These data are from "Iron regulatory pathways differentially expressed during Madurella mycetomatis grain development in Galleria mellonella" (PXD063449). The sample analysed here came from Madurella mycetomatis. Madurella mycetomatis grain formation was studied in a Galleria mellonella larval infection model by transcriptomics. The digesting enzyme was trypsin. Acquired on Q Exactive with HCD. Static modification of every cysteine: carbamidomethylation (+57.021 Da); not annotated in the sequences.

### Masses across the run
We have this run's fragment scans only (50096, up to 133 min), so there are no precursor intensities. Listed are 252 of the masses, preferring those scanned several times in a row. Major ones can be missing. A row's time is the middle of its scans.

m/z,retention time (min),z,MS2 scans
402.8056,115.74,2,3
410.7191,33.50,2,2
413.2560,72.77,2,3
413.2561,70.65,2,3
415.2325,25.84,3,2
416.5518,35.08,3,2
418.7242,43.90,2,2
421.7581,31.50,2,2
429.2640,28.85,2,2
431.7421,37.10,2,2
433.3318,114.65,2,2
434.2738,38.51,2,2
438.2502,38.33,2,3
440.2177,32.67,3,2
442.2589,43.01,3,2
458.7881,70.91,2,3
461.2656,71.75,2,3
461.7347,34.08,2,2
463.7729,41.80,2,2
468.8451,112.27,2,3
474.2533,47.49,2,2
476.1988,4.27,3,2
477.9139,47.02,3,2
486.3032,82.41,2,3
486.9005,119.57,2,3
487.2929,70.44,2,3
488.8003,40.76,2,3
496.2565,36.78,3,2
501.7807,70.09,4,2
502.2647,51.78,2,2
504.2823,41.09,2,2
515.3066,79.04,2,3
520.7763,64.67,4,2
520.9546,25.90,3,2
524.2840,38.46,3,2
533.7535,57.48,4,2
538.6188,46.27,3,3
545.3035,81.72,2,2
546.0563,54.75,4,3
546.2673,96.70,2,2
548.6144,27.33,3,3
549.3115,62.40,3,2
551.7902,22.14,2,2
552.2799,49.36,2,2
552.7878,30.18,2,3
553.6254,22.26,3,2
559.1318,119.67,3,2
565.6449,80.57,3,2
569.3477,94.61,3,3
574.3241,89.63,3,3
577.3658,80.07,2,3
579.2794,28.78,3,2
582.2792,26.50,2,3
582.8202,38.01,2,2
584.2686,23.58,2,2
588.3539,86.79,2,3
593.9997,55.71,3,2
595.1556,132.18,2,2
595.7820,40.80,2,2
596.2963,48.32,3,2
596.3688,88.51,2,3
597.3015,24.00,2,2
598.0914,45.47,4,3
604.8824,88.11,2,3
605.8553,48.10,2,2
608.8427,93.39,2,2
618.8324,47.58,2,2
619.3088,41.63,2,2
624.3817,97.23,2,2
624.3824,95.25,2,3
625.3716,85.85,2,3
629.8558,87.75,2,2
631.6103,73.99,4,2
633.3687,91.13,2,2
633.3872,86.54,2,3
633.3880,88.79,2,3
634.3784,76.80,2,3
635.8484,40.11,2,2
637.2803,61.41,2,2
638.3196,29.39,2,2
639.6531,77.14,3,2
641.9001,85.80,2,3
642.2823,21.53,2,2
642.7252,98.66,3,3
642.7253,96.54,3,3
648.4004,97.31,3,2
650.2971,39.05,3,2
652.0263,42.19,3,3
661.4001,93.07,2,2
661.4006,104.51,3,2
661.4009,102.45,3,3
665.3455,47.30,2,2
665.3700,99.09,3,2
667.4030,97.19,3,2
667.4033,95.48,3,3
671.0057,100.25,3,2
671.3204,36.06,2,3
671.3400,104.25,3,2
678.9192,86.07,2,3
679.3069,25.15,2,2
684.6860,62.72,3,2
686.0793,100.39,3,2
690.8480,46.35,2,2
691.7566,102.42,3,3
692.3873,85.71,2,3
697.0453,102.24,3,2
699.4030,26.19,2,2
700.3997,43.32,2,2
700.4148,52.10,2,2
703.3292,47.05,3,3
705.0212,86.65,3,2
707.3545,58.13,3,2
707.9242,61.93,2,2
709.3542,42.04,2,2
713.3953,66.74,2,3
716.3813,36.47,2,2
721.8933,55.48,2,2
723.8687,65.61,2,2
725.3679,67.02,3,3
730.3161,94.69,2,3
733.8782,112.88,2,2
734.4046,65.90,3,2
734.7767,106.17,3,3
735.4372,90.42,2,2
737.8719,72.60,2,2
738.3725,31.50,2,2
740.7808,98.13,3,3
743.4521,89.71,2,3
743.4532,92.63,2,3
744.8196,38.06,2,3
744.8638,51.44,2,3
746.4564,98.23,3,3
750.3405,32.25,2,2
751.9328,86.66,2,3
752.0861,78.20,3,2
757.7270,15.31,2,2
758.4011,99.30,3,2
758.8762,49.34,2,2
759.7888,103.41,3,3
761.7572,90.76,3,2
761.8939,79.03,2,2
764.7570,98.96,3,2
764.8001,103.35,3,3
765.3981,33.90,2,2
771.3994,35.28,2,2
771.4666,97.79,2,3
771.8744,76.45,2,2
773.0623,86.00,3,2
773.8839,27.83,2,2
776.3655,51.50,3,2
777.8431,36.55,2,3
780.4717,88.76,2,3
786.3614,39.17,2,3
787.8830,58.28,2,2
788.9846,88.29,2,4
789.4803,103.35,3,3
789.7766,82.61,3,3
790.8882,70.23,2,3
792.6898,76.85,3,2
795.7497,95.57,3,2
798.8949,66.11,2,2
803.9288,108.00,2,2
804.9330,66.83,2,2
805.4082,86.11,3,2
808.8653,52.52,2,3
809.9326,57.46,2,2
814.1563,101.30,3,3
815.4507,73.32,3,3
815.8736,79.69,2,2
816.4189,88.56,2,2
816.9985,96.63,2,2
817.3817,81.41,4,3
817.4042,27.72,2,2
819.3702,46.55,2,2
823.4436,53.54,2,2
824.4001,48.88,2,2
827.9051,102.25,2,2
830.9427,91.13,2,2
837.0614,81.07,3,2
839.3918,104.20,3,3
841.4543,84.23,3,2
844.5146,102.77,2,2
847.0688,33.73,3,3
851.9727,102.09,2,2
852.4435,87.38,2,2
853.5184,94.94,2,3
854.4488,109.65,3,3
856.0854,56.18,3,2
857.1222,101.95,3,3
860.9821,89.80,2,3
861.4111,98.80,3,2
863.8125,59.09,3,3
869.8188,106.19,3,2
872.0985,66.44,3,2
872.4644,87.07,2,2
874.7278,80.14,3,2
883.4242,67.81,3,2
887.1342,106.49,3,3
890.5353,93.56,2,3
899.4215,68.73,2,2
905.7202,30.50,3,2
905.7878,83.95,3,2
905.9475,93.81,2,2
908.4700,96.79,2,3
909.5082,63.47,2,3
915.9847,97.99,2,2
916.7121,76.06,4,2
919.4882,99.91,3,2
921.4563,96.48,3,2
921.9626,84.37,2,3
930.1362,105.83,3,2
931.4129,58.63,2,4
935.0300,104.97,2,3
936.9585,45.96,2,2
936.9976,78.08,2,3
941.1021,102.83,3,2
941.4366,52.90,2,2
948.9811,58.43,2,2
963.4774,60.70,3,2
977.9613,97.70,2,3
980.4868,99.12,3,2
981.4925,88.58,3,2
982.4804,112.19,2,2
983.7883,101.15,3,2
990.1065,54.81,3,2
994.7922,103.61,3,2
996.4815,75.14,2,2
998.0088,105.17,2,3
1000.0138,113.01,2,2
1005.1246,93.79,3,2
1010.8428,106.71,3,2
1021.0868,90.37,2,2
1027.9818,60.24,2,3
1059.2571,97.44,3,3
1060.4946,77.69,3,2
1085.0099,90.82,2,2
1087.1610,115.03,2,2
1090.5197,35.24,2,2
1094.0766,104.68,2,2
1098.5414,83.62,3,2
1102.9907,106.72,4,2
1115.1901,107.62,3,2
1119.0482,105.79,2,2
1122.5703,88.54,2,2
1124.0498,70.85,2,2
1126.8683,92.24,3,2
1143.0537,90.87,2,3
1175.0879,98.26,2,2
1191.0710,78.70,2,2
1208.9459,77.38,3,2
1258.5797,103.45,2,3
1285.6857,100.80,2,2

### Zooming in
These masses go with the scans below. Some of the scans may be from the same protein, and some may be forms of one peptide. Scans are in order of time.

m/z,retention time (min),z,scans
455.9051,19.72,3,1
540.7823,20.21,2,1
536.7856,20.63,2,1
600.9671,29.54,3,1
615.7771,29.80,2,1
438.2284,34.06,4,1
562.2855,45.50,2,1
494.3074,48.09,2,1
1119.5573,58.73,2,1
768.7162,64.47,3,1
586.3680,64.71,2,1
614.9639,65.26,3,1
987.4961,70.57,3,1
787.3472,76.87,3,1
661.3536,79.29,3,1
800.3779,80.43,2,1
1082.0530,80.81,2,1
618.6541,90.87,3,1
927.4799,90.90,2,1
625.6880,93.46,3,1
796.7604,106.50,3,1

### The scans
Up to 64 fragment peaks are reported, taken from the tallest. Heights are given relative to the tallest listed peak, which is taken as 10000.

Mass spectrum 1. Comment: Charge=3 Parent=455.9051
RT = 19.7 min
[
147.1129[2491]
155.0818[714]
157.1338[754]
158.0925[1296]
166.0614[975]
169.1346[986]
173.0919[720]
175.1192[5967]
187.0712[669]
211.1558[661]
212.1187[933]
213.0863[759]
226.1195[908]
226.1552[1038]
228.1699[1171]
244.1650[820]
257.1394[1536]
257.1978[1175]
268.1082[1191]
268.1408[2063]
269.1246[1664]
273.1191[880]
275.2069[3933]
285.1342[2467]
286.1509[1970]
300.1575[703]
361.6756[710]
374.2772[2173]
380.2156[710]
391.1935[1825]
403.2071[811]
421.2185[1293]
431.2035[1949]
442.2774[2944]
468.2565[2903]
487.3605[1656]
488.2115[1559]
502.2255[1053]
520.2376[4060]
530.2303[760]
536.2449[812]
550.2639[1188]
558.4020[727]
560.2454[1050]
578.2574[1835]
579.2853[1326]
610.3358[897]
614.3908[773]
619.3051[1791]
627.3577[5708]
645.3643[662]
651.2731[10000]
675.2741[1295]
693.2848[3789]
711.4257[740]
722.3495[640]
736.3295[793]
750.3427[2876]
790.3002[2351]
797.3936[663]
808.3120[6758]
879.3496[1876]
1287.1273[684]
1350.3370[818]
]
Call: ERYEDDALVKK
ID confidence: very strong
Alternatives: n/a
Peaks accounted for:
- y1, 147.11
- y2-H2O, 257.20
- b2-H2O, 268.14
- b2-NH3, 269.12
- y2, 275.21
- b2, 286.15
- int. DAL, 300.16
- y3, 374.28
- a3, 421.22
- b3-H2O, 431.20
- y4, 487.36
- b8-NH3^2+, 488.21
- a4, 550.26
- y5, 558.40
- b4-H2O, 560.25
- b4, 578.26
- b5-H2O, 675.27
- b5, 693.28
- b6-H2O, 790.30
- b6, 808.31
- b7, 879.35

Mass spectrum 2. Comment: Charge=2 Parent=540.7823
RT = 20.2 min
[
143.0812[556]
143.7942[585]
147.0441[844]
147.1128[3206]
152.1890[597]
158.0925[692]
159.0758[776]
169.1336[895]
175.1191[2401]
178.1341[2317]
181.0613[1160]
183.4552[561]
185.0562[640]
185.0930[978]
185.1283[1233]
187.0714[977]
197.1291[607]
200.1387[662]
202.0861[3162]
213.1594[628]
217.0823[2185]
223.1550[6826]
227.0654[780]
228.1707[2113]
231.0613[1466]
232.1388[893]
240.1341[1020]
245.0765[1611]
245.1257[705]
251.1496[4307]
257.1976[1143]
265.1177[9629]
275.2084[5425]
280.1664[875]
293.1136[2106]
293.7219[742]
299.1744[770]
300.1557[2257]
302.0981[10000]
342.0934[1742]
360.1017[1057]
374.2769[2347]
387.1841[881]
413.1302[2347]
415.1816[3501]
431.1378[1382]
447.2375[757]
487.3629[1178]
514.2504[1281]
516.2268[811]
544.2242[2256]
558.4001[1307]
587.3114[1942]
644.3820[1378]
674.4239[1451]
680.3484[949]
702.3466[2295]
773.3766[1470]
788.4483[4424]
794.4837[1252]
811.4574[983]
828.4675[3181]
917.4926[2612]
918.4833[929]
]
Relative to scan 1, this peptide measures about 285.14 Da lighter. Recurring here: scan 1's y1, y2, y3, y4 and y5. Moved by the same mass: scan 1's b4 to 293.11 (b2 here).
Call: YEDDALVKK
ID confidence: very strong
Alternatives: n/a
Peaks accounted for:
- y1, 147.11
- y2-H2O, 257.20
- a2, 265.12
- y2, 275.21
- b2, 293.11
- int. DAL, 300.16
- int. DDA, 302.10
- int. EDD-H2O, 342.09
- int. EDD, 360.10
- y3, 374.28
- int. DDAL, 415.18
- y4, 487.36
- y5, 558.40
- y7, 788.45
- y8, 917.49

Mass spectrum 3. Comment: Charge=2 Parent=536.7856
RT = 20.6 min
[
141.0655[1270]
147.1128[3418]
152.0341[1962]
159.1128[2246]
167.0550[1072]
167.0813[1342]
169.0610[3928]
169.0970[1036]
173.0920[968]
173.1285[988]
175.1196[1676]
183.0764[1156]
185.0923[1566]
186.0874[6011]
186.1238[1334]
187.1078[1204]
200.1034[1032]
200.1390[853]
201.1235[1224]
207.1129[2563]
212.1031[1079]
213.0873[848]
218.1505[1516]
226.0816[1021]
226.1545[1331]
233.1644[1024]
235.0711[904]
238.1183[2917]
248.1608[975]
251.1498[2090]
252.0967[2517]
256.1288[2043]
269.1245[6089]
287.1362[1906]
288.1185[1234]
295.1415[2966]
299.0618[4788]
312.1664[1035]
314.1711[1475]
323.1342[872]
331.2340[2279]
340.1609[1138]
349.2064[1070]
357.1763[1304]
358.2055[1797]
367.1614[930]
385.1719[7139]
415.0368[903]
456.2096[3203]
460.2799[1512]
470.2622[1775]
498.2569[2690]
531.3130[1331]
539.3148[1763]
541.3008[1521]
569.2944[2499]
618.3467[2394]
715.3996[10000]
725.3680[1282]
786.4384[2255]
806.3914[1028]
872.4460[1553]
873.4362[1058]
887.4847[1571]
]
Call: GQTAPSAELAK
ID confidence: very strong
Alternatives: n/a
Peaks accounted for:
- y1, 147.11
- b2-NH3, 169.06
- b2, 186.09
- y2-H2O, 200.14
- y2-NH3, 201.12
- y2, 218.15
- int. APS-H2O, 238.12
- int. APS, 256.13
- b3-H2O, 269.12
- b3, 287.14
- int. SAE, 288.12
- int. AEL, 314.17
- y3, 331.23
- b4-H2O, 340.16
- int. TAPS, 357.18
- y7^2+, 358.21
- int. PSAE, 385.17
- y4, 460.28
- int. PSAEL, 498.26
- y5, 531.31
- int. PSAELA, 569.29
- y6, 618.35
- y7, 715.40
- y8, 786.44
- y9, 887.48

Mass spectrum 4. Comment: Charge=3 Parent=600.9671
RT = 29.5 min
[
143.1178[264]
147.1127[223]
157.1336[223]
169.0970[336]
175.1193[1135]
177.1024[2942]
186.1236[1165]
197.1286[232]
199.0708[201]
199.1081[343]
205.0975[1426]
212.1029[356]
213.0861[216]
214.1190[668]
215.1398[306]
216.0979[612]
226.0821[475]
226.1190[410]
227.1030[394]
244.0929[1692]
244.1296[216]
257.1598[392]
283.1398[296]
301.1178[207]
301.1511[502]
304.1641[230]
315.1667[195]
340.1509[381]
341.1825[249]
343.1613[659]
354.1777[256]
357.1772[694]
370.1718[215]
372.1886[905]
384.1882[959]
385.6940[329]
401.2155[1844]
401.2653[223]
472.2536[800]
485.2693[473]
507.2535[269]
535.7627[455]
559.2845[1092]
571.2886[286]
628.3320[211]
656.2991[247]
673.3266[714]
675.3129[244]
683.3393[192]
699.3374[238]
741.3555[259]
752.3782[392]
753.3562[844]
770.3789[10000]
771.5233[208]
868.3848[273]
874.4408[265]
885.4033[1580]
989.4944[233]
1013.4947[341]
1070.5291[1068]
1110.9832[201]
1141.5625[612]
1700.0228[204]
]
Call: GFVNELAGKDPNSAPER
ID confidence: very strong
Alternatives: n/a
Peaks accounted for:
- int. AP, 169.10
- y1, 175.12
- a2, 177.10
- int. GK, 186.12
- int. PE-CO, 199.11
- b2, 205.10
- int. PN, 212.10
- int. DP, 213.09
- int. VN, 214.12
- int. NE-CO, 216.10
- int. NE-H2O, 226.08
- int. PE, 227.10
- int. NE, 244.09
- int. KD, 244.13
- int. AGK, 257.16
- int. GKD, 301.15
- b3, 304.16
- int. KDP, 341.18
- int. VNE, 343.16
- int. NEL, 357.18
- int. PNSA, 370.17
- int. AGKD, 372.19
- y3-NH3, 384.19
- y7^2+, 385.69
- y3, 401.22
- y4, 472.25
- y9^2+, 507.25
- y10^2+, 535.76
- y5, 559.28
- y11^2+, 571.29
- y6-NH3, 656.30
- y6, 673.33
- y13-H2O^2+, 683.34
- y7-H2O, 752.38
- y7-NH3, 753.36
- y7, 770.38
- y8-NH3, 868.38
- y8, 885.40
- y9, 1013.49
- y10, 1070.53
- y11, 1141.56

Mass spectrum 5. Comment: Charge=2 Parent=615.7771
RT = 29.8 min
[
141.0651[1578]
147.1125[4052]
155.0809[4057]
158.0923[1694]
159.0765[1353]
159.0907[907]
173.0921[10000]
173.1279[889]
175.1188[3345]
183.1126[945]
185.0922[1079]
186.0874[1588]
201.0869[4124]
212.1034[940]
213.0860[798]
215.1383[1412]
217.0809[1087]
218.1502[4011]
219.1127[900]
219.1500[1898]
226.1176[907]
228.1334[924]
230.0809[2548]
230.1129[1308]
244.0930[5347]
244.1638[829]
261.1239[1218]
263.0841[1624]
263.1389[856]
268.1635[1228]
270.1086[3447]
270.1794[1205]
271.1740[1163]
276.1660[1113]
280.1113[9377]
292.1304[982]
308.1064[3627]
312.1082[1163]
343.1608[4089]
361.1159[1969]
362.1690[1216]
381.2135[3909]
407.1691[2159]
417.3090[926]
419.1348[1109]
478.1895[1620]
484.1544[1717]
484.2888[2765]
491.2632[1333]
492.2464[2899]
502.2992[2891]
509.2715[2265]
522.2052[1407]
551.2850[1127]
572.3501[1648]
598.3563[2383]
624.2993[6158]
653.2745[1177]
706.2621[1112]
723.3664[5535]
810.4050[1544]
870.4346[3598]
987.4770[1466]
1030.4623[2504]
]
Call: AECFVDQYAK
ID confidence: very strong
Alternatives: n/a
Peaks accounted for:
- y1, 147.11
- a2, 173.09
- b2, 201.09
- y2, 218.15
- int. VDQ, 343.16
- b3, 361.12
- int. FVD, 362.17
- y3, 381.21
- int. DQYA, 478.19
- y4-H2O, 491.26
- y4-NH3, 492.25
- y4, 509.27
- int. CFVD, 522.21
- y5, 624.30
- y6, 723.37
- y7, 870.43
- y8, 1030.46

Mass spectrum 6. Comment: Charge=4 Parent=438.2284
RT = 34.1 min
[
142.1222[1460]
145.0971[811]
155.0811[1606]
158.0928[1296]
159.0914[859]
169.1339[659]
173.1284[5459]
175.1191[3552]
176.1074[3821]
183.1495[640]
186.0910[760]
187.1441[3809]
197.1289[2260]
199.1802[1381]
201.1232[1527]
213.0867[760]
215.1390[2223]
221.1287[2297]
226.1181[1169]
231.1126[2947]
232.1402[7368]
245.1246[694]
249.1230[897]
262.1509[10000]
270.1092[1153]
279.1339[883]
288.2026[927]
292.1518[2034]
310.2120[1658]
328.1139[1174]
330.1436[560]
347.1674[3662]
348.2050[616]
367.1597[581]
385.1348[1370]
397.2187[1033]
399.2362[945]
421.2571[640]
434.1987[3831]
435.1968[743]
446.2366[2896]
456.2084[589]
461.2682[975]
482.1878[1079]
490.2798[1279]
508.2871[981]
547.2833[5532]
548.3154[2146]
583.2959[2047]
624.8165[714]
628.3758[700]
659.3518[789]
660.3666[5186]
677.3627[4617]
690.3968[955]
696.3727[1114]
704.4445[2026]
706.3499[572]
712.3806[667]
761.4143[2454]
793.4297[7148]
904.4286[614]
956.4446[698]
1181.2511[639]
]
Call: FTVPGPDDKPLHVN[+0.9840]GR
ID confidence: very strong
Alternatives: n/a
Peaks accounted for:
- y1-NH3, 158.09
- y1, 175.12
- a2, 221.13
- b2-H2O, 231.11
- y2, 232.14
- b2, 249.12
- int. GPD, 270.11
- y5^2+, 292.15
- int. PDD, 328.11
- y3-NH3, 330.14
- y3, 347.17
- int. PLH, 348.21
- int. PGPD, 367.16
- int. GPDD, 385.13
- y7^2+, 397.22
- y4, 446.24
- int. PDDK, 456.21
- y8^2+, 461.27
- int. PGPDD, 482.19
- y5, 583.30
- y11^2+, 624.82
- y6, 696.37
- y7, 793.43

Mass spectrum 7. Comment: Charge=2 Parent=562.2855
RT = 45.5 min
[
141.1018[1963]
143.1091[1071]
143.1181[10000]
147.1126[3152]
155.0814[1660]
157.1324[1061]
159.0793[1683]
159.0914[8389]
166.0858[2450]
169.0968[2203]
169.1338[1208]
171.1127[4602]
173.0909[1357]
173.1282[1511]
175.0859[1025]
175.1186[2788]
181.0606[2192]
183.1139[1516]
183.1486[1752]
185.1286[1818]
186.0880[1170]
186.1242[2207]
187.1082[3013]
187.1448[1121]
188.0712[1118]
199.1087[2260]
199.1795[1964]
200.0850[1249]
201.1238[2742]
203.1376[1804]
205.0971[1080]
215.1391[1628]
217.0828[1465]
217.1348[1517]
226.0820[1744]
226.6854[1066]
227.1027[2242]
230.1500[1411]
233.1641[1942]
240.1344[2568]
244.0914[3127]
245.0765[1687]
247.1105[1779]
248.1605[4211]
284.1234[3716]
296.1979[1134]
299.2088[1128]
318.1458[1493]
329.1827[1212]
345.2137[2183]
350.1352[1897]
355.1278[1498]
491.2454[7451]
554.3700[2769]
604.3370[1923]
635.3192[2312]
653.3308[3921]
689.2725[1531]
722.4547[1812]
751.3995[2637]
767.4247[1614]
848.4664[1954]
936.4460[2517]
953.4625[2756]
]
Call: GLSDFIGGETK
ID confidence: very strong
Alternatives: n/a
Peaks accounted for:
- a2, 143.12
- y1, 147.11
- b2, 171.11
- int. GGE-H2O, 226.08
- a3, 230.15
- b3-H2O, 240.13
- int. GGE, 244.09
- y2, 248.16
- int. SDF, 350.14
- y5, 491.25
- y7, 751.40
- y9, 953.46

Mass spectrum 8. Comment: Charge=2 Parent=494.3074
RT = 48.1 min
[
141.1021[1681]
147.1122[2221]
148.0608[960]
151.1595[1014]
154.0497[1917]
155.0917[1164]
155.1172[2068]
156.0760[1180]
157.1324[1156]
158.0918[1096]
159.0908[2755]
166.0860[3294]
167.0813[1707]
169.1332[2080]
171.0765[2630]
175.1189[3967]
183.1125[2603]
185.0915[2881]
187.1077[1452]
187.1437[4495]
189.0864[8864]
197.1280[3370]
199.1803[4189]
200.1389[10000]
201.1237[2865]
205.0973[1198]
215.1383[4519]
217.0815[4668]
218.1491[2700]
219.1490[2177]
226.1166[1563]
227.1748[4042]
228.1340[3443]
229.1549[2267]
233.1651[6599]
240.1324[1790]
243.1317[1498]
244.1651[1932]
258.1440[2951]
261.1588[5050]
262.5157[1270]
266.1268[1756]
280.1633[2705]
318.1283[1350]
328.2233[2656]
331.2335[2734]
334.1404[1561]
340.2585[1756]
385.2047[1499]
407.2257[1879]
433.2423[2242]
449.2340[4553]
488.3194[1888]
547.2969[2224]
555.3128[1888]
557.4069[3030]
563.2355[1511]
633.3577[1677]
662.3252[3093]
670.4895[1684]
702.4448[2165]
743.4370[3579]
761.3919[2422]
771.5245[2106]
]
Call: SETILLLAK
ID confidence: moderate
Alternatives: n/a
Peaks accounted for:
- y1, 147.11
- a2, 189.09
- y2-H2O, 200.14
- y2-NH3, 201.12
- b2, 217.08
- y2, 218.15
- b3, 318.13
- y3, 331.23
- y6, 670.49
- y7, 771.52

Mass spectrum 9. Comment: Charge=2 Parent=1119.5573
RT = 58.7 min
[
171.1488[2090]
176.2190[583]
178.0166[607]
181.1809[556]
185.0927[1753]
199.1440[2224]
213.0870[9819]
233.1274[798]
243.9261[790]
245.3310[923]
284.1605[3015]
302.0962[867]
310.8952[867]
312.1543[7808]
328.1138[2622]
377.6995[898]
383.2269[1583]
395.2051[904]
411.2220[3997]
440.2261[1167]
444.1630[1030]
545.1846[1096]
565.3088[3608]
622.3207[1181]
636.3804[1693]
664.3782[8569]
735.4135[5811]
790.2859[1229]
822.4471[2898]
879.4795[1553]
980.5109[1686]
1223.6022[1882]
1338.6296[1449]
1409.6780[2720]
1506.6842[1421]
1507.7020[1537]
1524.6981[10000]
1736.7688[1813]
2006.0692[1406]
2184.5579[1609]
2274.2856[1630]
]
Call: HGISGLVASGTGADDADPDVVVVS
ID confidence: strong
Alternatives: n/a
Peaks accounted for:
- int. VV-CO, 171.15
- int. DP-CO, 185.09
- int. VV, 199.14
- int. DP, 213.09
- int. ADD, 302.10
- int. PDV, 312.15
- int. DPD, 328.11
- b4, 395.21
- int. PDVV, 411.22
- b6, 565.31
- a7, 636.38
- b7, 664.38
- b8, 735.41
- b9, 822.45
- b10, 879.48
- b11, 980.51
- b14, 1223.60
- b15, 1338.63
- b16, 1409.68
- b17-H2O, 1506.68
- b17, 1524.70
- b19, 1736.77

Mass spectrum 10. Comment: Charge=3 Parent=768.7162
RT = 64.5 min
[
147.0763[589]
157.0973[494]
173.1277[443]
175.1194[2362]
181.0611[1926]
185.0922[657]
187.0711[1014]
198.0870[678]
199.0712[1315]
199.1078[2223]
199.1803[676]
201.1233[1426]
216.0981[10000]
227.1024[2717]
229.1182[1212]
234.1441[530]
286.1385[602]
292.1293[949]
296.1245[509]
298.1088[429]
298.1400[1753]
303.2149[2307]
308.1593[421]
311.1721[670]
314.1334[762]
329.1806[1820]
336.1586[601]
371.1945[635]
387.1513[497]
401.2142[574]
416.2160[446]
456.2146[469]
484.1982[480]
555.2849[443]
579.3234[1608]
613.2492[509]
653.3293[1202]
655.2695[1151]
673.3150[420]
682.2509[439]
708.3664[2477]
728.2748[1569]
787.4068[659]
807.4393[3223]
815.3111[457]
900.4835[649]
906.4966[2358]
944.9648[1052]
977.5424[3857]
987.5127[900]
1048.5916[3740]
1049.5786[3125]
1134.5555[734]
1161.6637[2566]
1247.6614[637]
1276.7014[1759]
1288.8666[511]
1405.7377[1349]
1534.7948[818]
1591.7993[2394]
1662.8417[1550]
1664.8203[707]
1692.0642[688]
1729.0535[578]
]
Call: SQLSPEAGEEDLAAVVEFEKR
ID confidence: very strong
Alternatives: n/a
Peaks accounted for:
- int. SP-CO, 157.10
- int. LS-CO, 173.13
- y1, 175.12
- int. SP, 185.09
- int. GE, 187.07
- b2-H2O, 198.09
- b2-NH3, 199.07
- int. PE-CO, 199.11
- int. LS, 201.12
- b2, 216.10
- int. PE, 227.10
- int. DL, 229.12
- int. SPE-H2O, 296.12
- int. PEA, 298.14
- y2, 303.21
- b3-H2O, 311.17
- int. SPE, 314.13
- b3, 329.18
- int. DLAA, 371.19
- int. EAGE, 387.15
- b4, 416.22
- y4, 579.32
- int. PEAGEE, 613.25
- y5, 708.37
- y14-H2O^2+, 787.41
- y6, 807.44
- y7, 906.50
- y17^2+, 944.96
- y8, 977.54
- y9, 1048.59
- y10, 1161.66
- y11, 1276.70
- y12, 1405.74
- y13, 1534.79
- y14, 1591.80
- y15, 1662.84

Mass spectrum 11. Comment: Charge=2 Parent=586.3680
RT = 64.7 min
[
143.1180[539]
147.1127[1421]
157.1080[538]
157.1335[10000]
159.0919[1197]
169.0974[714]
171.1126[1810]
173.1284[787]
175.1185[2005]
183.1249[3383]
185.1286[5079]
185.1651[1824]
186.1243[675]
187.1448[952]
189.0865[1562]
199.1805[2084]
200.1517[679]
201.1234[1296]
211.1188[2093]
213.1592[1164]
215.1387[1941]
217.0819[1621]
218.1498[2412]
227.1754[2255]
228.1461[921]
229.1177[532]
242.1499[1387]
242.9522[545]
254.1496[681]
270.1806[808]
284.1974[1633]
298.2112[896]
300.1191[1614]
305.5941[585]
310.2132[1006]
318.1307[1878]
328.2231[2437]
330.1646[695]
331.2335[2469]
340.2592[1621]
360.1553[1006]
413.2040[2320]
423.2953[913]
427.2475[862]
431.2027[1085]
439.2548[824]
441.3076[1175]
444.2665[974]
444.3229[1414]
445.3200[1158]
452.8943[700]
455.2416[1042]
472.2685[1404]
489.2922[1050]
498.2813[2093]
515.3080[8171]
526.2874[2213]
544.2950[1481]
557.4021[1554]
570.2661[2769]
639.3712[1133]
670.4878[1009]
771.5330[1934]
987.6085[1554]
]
Call: ALSETILLLAK
ID confidence: very strong
Alternatives: n/a
Peaks accounted for:
- y1, 147.11
- a2, 157.13
- b2, 185.13
- y2-NH3, 201.12
- y2, 218.15
- b3-H2O, 254.15
- int. LLA, 298.21
- int. SET-H2O, 300.12
- int. TIL-H2O, 310.21
- int. SET, 318.13
- int. TIL, 328.22
- int. LSE, 330.16
- y3, 331.23
- int. ILL, 340.26
- int. TILL, 441.31
- y4, 444.32
- y5, 557.40
- y6, 670.49
- y7, 771.53
- y9, 987.61

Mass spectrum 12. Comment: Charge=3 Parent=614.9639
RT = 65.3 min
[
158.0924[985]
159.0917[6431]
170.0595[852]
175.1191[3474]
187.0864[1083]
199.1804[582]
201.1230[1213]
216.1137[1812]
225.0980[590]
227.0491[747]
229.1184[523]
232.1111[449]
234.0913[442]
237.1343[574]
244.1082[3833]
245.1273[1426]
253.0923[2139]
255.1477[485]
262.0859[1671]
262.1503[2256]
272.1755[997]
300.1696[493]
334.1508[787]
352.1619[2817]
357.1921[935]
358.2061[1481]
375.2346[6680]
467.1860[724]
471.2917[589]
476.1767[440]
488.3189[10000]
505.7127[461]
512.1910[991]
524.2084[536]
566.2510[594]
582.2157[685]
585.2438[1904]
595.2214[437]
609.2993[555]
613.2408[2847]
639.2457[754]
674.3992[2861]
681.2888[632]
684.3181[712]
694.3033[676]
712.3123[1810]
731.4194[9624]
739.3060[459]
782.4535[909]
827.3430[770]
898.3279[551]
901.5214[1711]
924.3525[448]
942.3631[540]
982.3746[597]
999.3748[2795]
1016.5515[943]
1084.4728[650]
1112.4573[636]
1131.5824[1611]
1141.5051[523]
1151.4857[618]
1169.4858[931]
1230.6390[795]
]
Call: TCVDHVDDGLGWILSR
ID confidence: very strong
Alternatives: n/a
Peaks accounted for:
- y1-NH3, 158.09
- imm W, 159.09
- y1, 175.12
- int. LS, 201.12
- int. GW-CO, 216.11
- int. DH-CO, 225.10
- a2, 234.09
- int. HV, 237.13
- int. GW, 244.11
- y2-NH3, 245.13
- int. DH, 253.09
- b2, 262.09
- y2, 262.15
- int. WI-CO, 272.18
- int. WI, 300.17
- int. VDH, 352.16
- int. LGW, 357.19
- y3-NH3, 358.21
- y3, 375.23
- int. DHVD, 467.19
- y4-NH3, 471.29
- b4, 476.18
- y4, 488.32
- int. CVDH, 512.19
- b11^2+, 585.24
- b5-H2O, 595.22
- b5, 613.24
- y5, 674.40
- b6-H2O, 694.30
- b6, 712.31
- y6, 731.42
- b7, 827.34
- y8, 901.52
- b8-H2O, 924.35
- b8, 942.36
- b9, 999.37
- y9, 1016.55
- a10, 1084.47
- b10, 1112.46
- y10, 1131.58
- b11-H2O, 1151.49
- b11, 1169.49
- y11, 1230.64

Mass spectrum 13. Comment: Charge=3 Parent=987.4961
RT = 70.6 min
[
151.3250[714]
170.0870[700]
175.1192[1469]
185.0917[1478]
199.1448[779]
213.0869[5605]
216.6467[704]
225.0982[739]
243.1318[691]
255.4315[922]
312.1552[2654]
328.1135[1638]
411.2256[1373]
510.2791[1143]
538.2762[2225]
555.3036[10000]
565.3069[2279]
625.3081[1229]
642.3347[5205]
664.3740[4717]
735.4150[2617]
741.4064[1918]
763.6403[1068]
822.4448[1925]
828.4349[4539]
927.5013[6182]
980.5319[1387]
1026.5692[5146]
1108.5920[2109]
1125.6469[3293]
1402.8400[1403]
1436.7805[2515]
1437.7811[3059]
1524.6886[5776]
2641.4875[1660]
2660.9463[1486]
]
Relative to scan 9, this peptide measures about 722.37 Da heavier. Recurring here: scan 9's b6, b7, b8, b9 and b17.
Call: HGISGLVASGTGADDADPDVVVVSVSPPWR
ID confidence: very strong
Alternatives: n/a
Peaks accounted for:
- y1, 175.12
- int. SP, 185.09
- int. VV, 199.14
- int. DP, 213.09
- int. PDV, 312.16
- int. DPD, 328.11
- int. PDVV, 411.23
- y4-NH3, 538.28
- y4, 555.30
- b6, 565.31
- y5-NH3, 625.31
- y5, 642.33
- b7, 664.37
- b8, 735.42
- y6, 741.41
- b9, 822.44
- y7, 828.43
- y8, 927.50
- y9, 1026.57
- y10, 1125.65
- y13, 1436.78
- y13 iso1, 1437.78
- b17, 1524.69

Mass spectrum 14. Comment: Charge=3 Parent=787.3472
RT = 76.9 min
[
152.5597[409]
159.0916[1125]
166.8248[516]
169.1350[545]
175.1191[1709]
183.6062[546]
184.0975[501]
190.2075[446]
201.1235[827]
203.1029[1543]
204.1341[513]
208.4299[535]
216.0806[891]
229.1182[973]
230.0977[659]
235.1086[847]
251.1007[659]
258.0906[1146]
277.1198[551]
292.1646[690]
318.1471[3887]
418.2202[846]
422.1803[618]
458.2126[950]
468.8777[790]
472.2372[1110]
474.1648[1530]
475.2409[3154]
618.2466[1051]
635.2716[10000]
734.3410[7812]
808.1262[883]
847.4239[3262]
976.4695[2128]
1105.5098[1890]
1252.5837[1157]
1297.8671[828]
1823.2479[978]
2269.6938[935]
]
Call: YKDLDPCTDFEELVCGGWR
ID confidence: very strong
Alternatives: n/a
Peaks accounted for:
- imm W, 159.09
- y1, 175.12
- int. DL-CO, 201.12
- int. DL, 229.12
- int. PC-CO, 230.10
- int. PC, 258.09
- int. FE, 277.12
- b2, 292.16
- y3, 418.22
- y4-NH3, 458.21
- int. KDLD, 472.24
- int. DPCT, 474.16
- y4, 475.24
- y5-NH3, 618.25
- y5, 635.27
- y6, 734.34
- y7, 847.42
- y8, 976.47
- y9, 1105.51
- y10, 1252.58

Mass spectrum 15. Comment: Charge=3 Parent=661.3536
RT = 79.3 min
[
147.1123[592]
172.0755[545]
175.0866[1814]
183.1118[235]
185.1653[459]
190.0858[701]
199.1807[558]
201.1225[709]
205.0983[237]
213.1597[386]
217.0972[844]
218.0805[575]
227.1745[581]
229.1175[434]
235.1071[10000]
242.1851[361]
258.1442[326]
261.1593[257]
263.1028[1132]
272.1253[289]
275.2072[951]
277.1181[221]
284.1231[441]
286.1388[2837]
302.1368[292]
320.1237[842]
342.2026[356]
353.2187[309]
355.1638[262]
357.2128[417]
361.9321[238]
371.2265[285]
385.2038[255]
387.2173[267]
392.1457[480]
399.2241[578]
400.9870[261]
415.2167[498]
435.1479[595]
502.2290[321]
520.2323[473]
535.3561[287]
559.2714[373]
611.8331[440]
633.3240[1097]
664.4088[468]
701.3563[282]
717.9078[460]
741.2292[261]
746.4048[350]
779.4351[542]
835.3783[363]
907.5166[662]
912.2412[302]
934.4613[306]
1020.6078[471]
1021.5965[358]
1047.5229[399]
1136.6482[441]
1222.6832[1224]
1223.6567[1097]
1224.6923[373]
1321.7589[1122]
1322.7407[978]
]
Call: DFGDLIVSDIKDEFIKK
ID confidence: very strong
Alternatives: n/a
Peaks accounted for:
- y1, 147.11
- int. IV-CO, 185.17
- int. LI-CO, 199.18
- int. DL-CO, 201.12
- int. FG, 205.10
- int. IV, 213.16
- int. LI, 227.17
- int. DL, 229.12
- a2, 235.11
- int. IK, 242.19
- int. FI, 261.16
- b2, 263.10
- y2, 275.21
- int. EF, 277.12
- int. VSD-H2O, 284.12
- int. GDL, 286.14
- int. VSD, 302.14
- b3, 320.12
- int. DLI, 342.20
- int. DIK, 357.21
- int. DEF, 392.15
- int. GDLI, 399.22
- int. IVSD, 415.22
- b4, 435.15
- y4, 535.36
- y10^2+, 611.83
- y5, 664.41
- y12^2+, 717.91
- y6, 779.44
- y7, 907.52
- y8, 1020.61
- y10, 1222.68
- y11, 1321.76

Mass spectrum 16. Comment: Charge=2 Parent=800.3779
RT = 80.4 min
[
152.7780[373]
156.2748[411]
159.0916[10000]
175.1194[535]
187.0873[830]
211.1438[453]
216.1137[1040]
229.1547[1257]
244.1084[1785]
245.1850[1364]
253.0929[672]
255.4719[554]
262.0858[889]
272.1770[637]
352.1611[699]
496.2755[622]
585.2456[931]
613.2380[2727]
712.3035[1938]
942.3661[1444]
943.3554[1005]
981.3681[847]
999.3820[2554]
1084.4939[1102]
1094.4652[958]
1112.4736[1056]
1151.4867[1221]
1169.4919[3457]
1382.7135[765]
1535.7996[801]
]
Against scan 12, the neutral mass is about 243.13 Da lighter. Recurring here: that scan's b2, b5, b6, b8, b9, b10, b11 and b11^2+. Shifted by that mass: that scan's y4 to 245.19 (y2 here).
Call: TCVDHVDDGLGWIL
ID confidence: very strong
Alternatives: n/a
Peaks accounted for:
- imm W, 159.09
- int. GW-CO, 216.11
- int. GW, 244.11
- y2, 245.19
- int. DH, 253.09
- b2, 262.09
- int. VDH, 352.16
- b11^2+, 585.25
- b5, 613.24
- b6, 712.30
- b8, 942.37
- b9-H2O, 981.37
- b9, 999.38
- b10-H2O, 1094.47
- b10, 1112.47
- b11-H2O, 1151.49
- b11, 1169.49

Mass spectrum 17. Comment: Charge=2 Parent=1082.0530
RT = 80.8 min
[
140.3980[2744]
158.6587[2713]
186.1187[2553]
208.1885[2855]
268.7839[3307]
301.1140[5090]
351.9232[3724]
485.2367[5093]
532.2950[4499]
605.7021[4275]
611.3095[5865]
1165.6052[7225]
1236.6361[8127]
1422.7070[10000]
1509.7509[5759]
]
Call: LTLGENIADAGGLTASFQAWK
ID confidence: weak
Alternatives: n/a
Peaks accounted for:
- int. GEN, 301.11
- y4, 532.30
- b6-NH3, 611.31
- y11, 1165.61
- y12, 1236.64
- y14, 1422.71

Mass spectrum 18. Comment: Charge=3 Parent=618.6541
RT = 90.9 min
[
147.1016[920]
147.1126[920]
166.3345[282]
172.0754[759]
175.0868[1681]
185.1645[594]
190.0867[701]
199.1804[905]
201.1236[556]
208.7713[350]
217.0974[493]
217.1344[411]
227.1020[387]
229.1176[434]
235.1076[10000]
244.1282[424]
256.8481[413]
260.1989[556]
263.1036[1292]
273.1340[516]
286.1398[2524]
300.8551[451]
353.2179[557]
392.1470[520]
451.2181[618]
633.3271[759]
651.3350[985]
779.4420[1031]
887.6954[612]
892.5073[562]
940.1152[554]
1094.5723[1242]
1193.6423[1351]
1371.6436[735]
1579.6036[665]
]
Against scan 15, the neutral mass is about 128.10 Da lighter. The peaks in common include scan 15's b2 and y1. Shifted by that mass: scan 15's y6 to 651.34 (y5 here), y8 to 892.51 (y7 here), y10 to 1094.57 (y9 here), y11 to 1193.64 (y10 here).
Call: DFGDLIVSDIKDEFIK
ID confidence: very strong
Alternatives: n/a
Peaks accounted for:
- y1, 147.11
- int. DL-CO, 201.12
- int. DL, 229.12
- a2, 235.11
- int. KD, 244.13
- y2, 260.20
- b2, 263.10
- int. GDL, 286.14
- int. DEF, 392.15
- y5-H2O, 633.33
- y5, 651.34
- y6, 779.44
- y7, 892.51
- y9, 1094.57
- y10, 1193.64

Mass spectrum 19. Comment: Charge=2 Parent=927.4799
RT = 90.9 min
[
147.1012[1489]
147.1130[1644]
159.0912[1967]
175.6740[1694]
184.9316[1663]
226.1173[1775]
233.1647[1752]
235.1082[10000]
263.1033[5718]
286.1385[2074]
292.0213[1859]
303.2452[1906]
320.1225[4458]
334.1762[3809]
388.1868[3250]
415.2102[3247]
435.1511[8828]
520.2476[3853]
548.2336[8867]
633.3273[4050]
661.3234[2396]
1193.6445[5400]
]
Same neutral mass as scan 18, at another charge and at about the same time. Recurring here: scan 18's b2, y1 and y10.
Call: DFGDLIVSDIKDEFIK
ID confidence: strong
Alternatives: n/a
Peaks accounted for:
- y1, 147.11
- a2, 235.11
- b2, 263.10
- int. GDL, 286.14
- b3, 320.12
- b4, 435.15
- b5, 548.23
- y5-H2O, 633.33
- b6, 661.32
- y10, 1193.64

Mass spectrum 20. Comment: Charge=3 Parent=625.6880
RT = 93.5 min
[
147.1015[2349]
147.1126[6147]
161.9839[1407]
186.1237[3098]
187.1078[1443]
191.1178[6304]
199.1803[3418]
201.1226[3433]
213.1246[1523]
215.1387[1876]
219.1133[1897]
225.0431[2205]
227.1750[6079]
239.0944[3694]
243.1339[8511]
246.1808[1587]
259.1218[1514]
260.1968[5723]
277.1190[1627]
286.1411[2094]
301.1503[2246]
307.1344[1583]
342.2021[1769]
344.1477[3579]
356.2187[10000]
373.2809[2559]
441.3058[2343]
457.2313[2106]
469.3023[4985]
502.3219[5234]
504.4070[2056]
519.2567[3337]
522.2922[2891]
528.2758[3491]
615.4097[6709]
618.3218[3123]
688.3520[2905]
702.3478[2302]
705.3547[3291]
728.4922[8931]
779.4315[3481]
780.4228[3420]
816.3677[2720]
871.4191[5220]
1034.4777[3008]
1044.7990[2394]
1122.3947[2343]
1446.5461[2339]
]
Call: AFGKDVSVDDIILEILK
ID confidence: very strong
Alternatives: n/a
Peaks accounted for:
- y1, 147.11
- a2, 191.12
- b2, 219.11
- y2, 260.20
- b6-NH3^2+, 301.15
- int. DII, 342.20
- int. DDI, 344.15
- int. ILE, 356.22
- y3, 373.28
- int. DDII, 457.23
- int. IILE, 469.30
- y4, 502.32
- b5, 519.26
- y5, 615.41
- b6, 618.32
- b7, 705.35
- y6, 728.49
- b10, 1034.48

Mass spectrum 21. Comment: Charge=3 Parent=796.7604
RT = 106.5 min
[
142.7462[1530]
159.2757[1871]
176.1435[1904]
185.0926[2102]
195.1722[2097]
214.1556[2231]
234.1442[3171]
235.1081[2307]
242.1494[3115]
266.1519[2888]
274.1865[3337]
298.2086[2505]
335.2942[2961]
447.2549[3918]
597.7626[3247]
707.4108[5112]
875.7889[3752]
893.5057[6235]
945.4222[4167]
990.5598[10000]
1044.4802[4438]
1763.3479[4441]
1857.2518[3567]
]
Call: SGIETDLDNVLQIPSVFLNVSK
ID confidence: strong
Alternatives: n/a
Peaks accounted for:
- int. PS, 185.09
- int. LQ-CO, 214.16
- y2, 234.14
- int. LQ, 242.15
- y4, 447.25
- y6, 707.41
- y8, 893.51
- b9, 945.42
- y9, 990.56
- b10, 1044.48

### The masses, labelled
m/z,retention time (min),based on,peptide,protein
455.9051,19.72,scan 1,ERYEDDALVKK,Endothelin-converting enzyme 1 (A0A175WEE0)
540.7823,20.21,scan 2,YEDDALVKK,Endothelin-converting enzyme 1 (A0A175WEE0)
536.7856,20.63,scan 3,GQTAPSAELAK,Ribosome maturation protein SDO1 (A0A175VXT3)
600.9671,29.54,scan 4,GFVNELAGKDPNSAPER,Endothelin-converting enzyme 1 (A0A175WEE0)
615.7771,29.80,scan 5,AECFVDQYAK,Endothelin-converting enzyme 1 (A0A175WEE0)
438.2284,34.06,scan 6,FTVPGPDDKPLHVN[+0.9840]GR,Endothelin-converting enzyme 1 (A0A175WEE0)
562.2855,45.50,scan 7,GLSDFIGGETK,Ribosome maturation protein SDO1 (A0A175VXT3)
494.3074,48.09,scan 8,SETILLLAK (uncertain),"Endothelin-converting enzyme 1 (A0A175WEE0), if the peptide is right"
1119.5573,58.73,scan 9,HGISGLVASGTGADDADPDVVVVS,Endothelin-converting enzyme 1 (A0A175WEE0)
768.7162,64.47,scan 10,SQLSPEAGEEDLAAVVEFEKR,Endothelin-converting enzyme 1 (A0A175WEE0)
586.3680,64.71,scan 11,ALSETILLLAK,Endothelin-converting enzyme 1 (A0A175WEE0)
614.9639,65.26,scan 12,TCVDHVDDGLGWILSR,Endothelin-converting enzyme 1 (A0A175WEE0)
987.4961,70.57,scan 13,HGISGLVASGTGADDADPDVVVVSVSPPWR,Endothelin-converting enzyme 1 (A0A175WEE0)
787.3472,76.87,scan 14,YKDLDPCTDFEELVCGGWR,Endothelin-converting enzyme 1 (A0A175WEE0)
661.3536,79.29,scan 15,DFGDLIVSDIKDEFIKK,Endothelin-converting enzyme 1 (A0A175WEE0)
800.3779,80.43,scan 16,TCVDHVDDGLGWIL,Endothelin-converting enzyme 1 (A0A175WEE0)
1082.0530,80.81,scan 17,LTLGENIADAGGLTASFQAWK (uncertain),"Endothelin-converting enzyme 1 (A0A175WEE0), if the peptide is right"
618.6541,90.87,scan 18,DFGDLIVSDIKDEFIK,Endothelin-converting enzyme 1 (A0A175WEE0)
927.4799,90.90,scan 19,DFGDLIVSDIKDEFIK,Endothelin-converting enzyme 1 (A0A175WEE0)
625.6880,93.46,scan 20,AFGKDVSVDDIILEILK,Ribosome maturation protein SDO1 (A0A175VXT3)
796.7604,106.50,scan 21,SGIETDLDNVLQIPSVFLNVSK,Ribosome maturation protein SDO1 (A0A175VXT3)

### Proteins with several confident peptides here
- Scans 1, 2, 4, 5, 6, 9, 10, 11, 12, 13, 14, 15, 16, 18 and 19: 14 peptides of Endothelin-converting enzyme 1 (MMYC01_201511, A0A175WEE0). These scans cover residues 92-110, 218-258, 265-275, 285-305, 405-421, 424-439, 452-468 and 635-660 of its 763 residues. Scans 8 and 17 may belong here too.
- Scans 3, 7, 20 and 21: 4 peptides of Ribosome maturation protein SDO1 (MMYC01_207476, A0A175VXT3). These scans cover residues 41-90 and 301-311 of its 327 residues.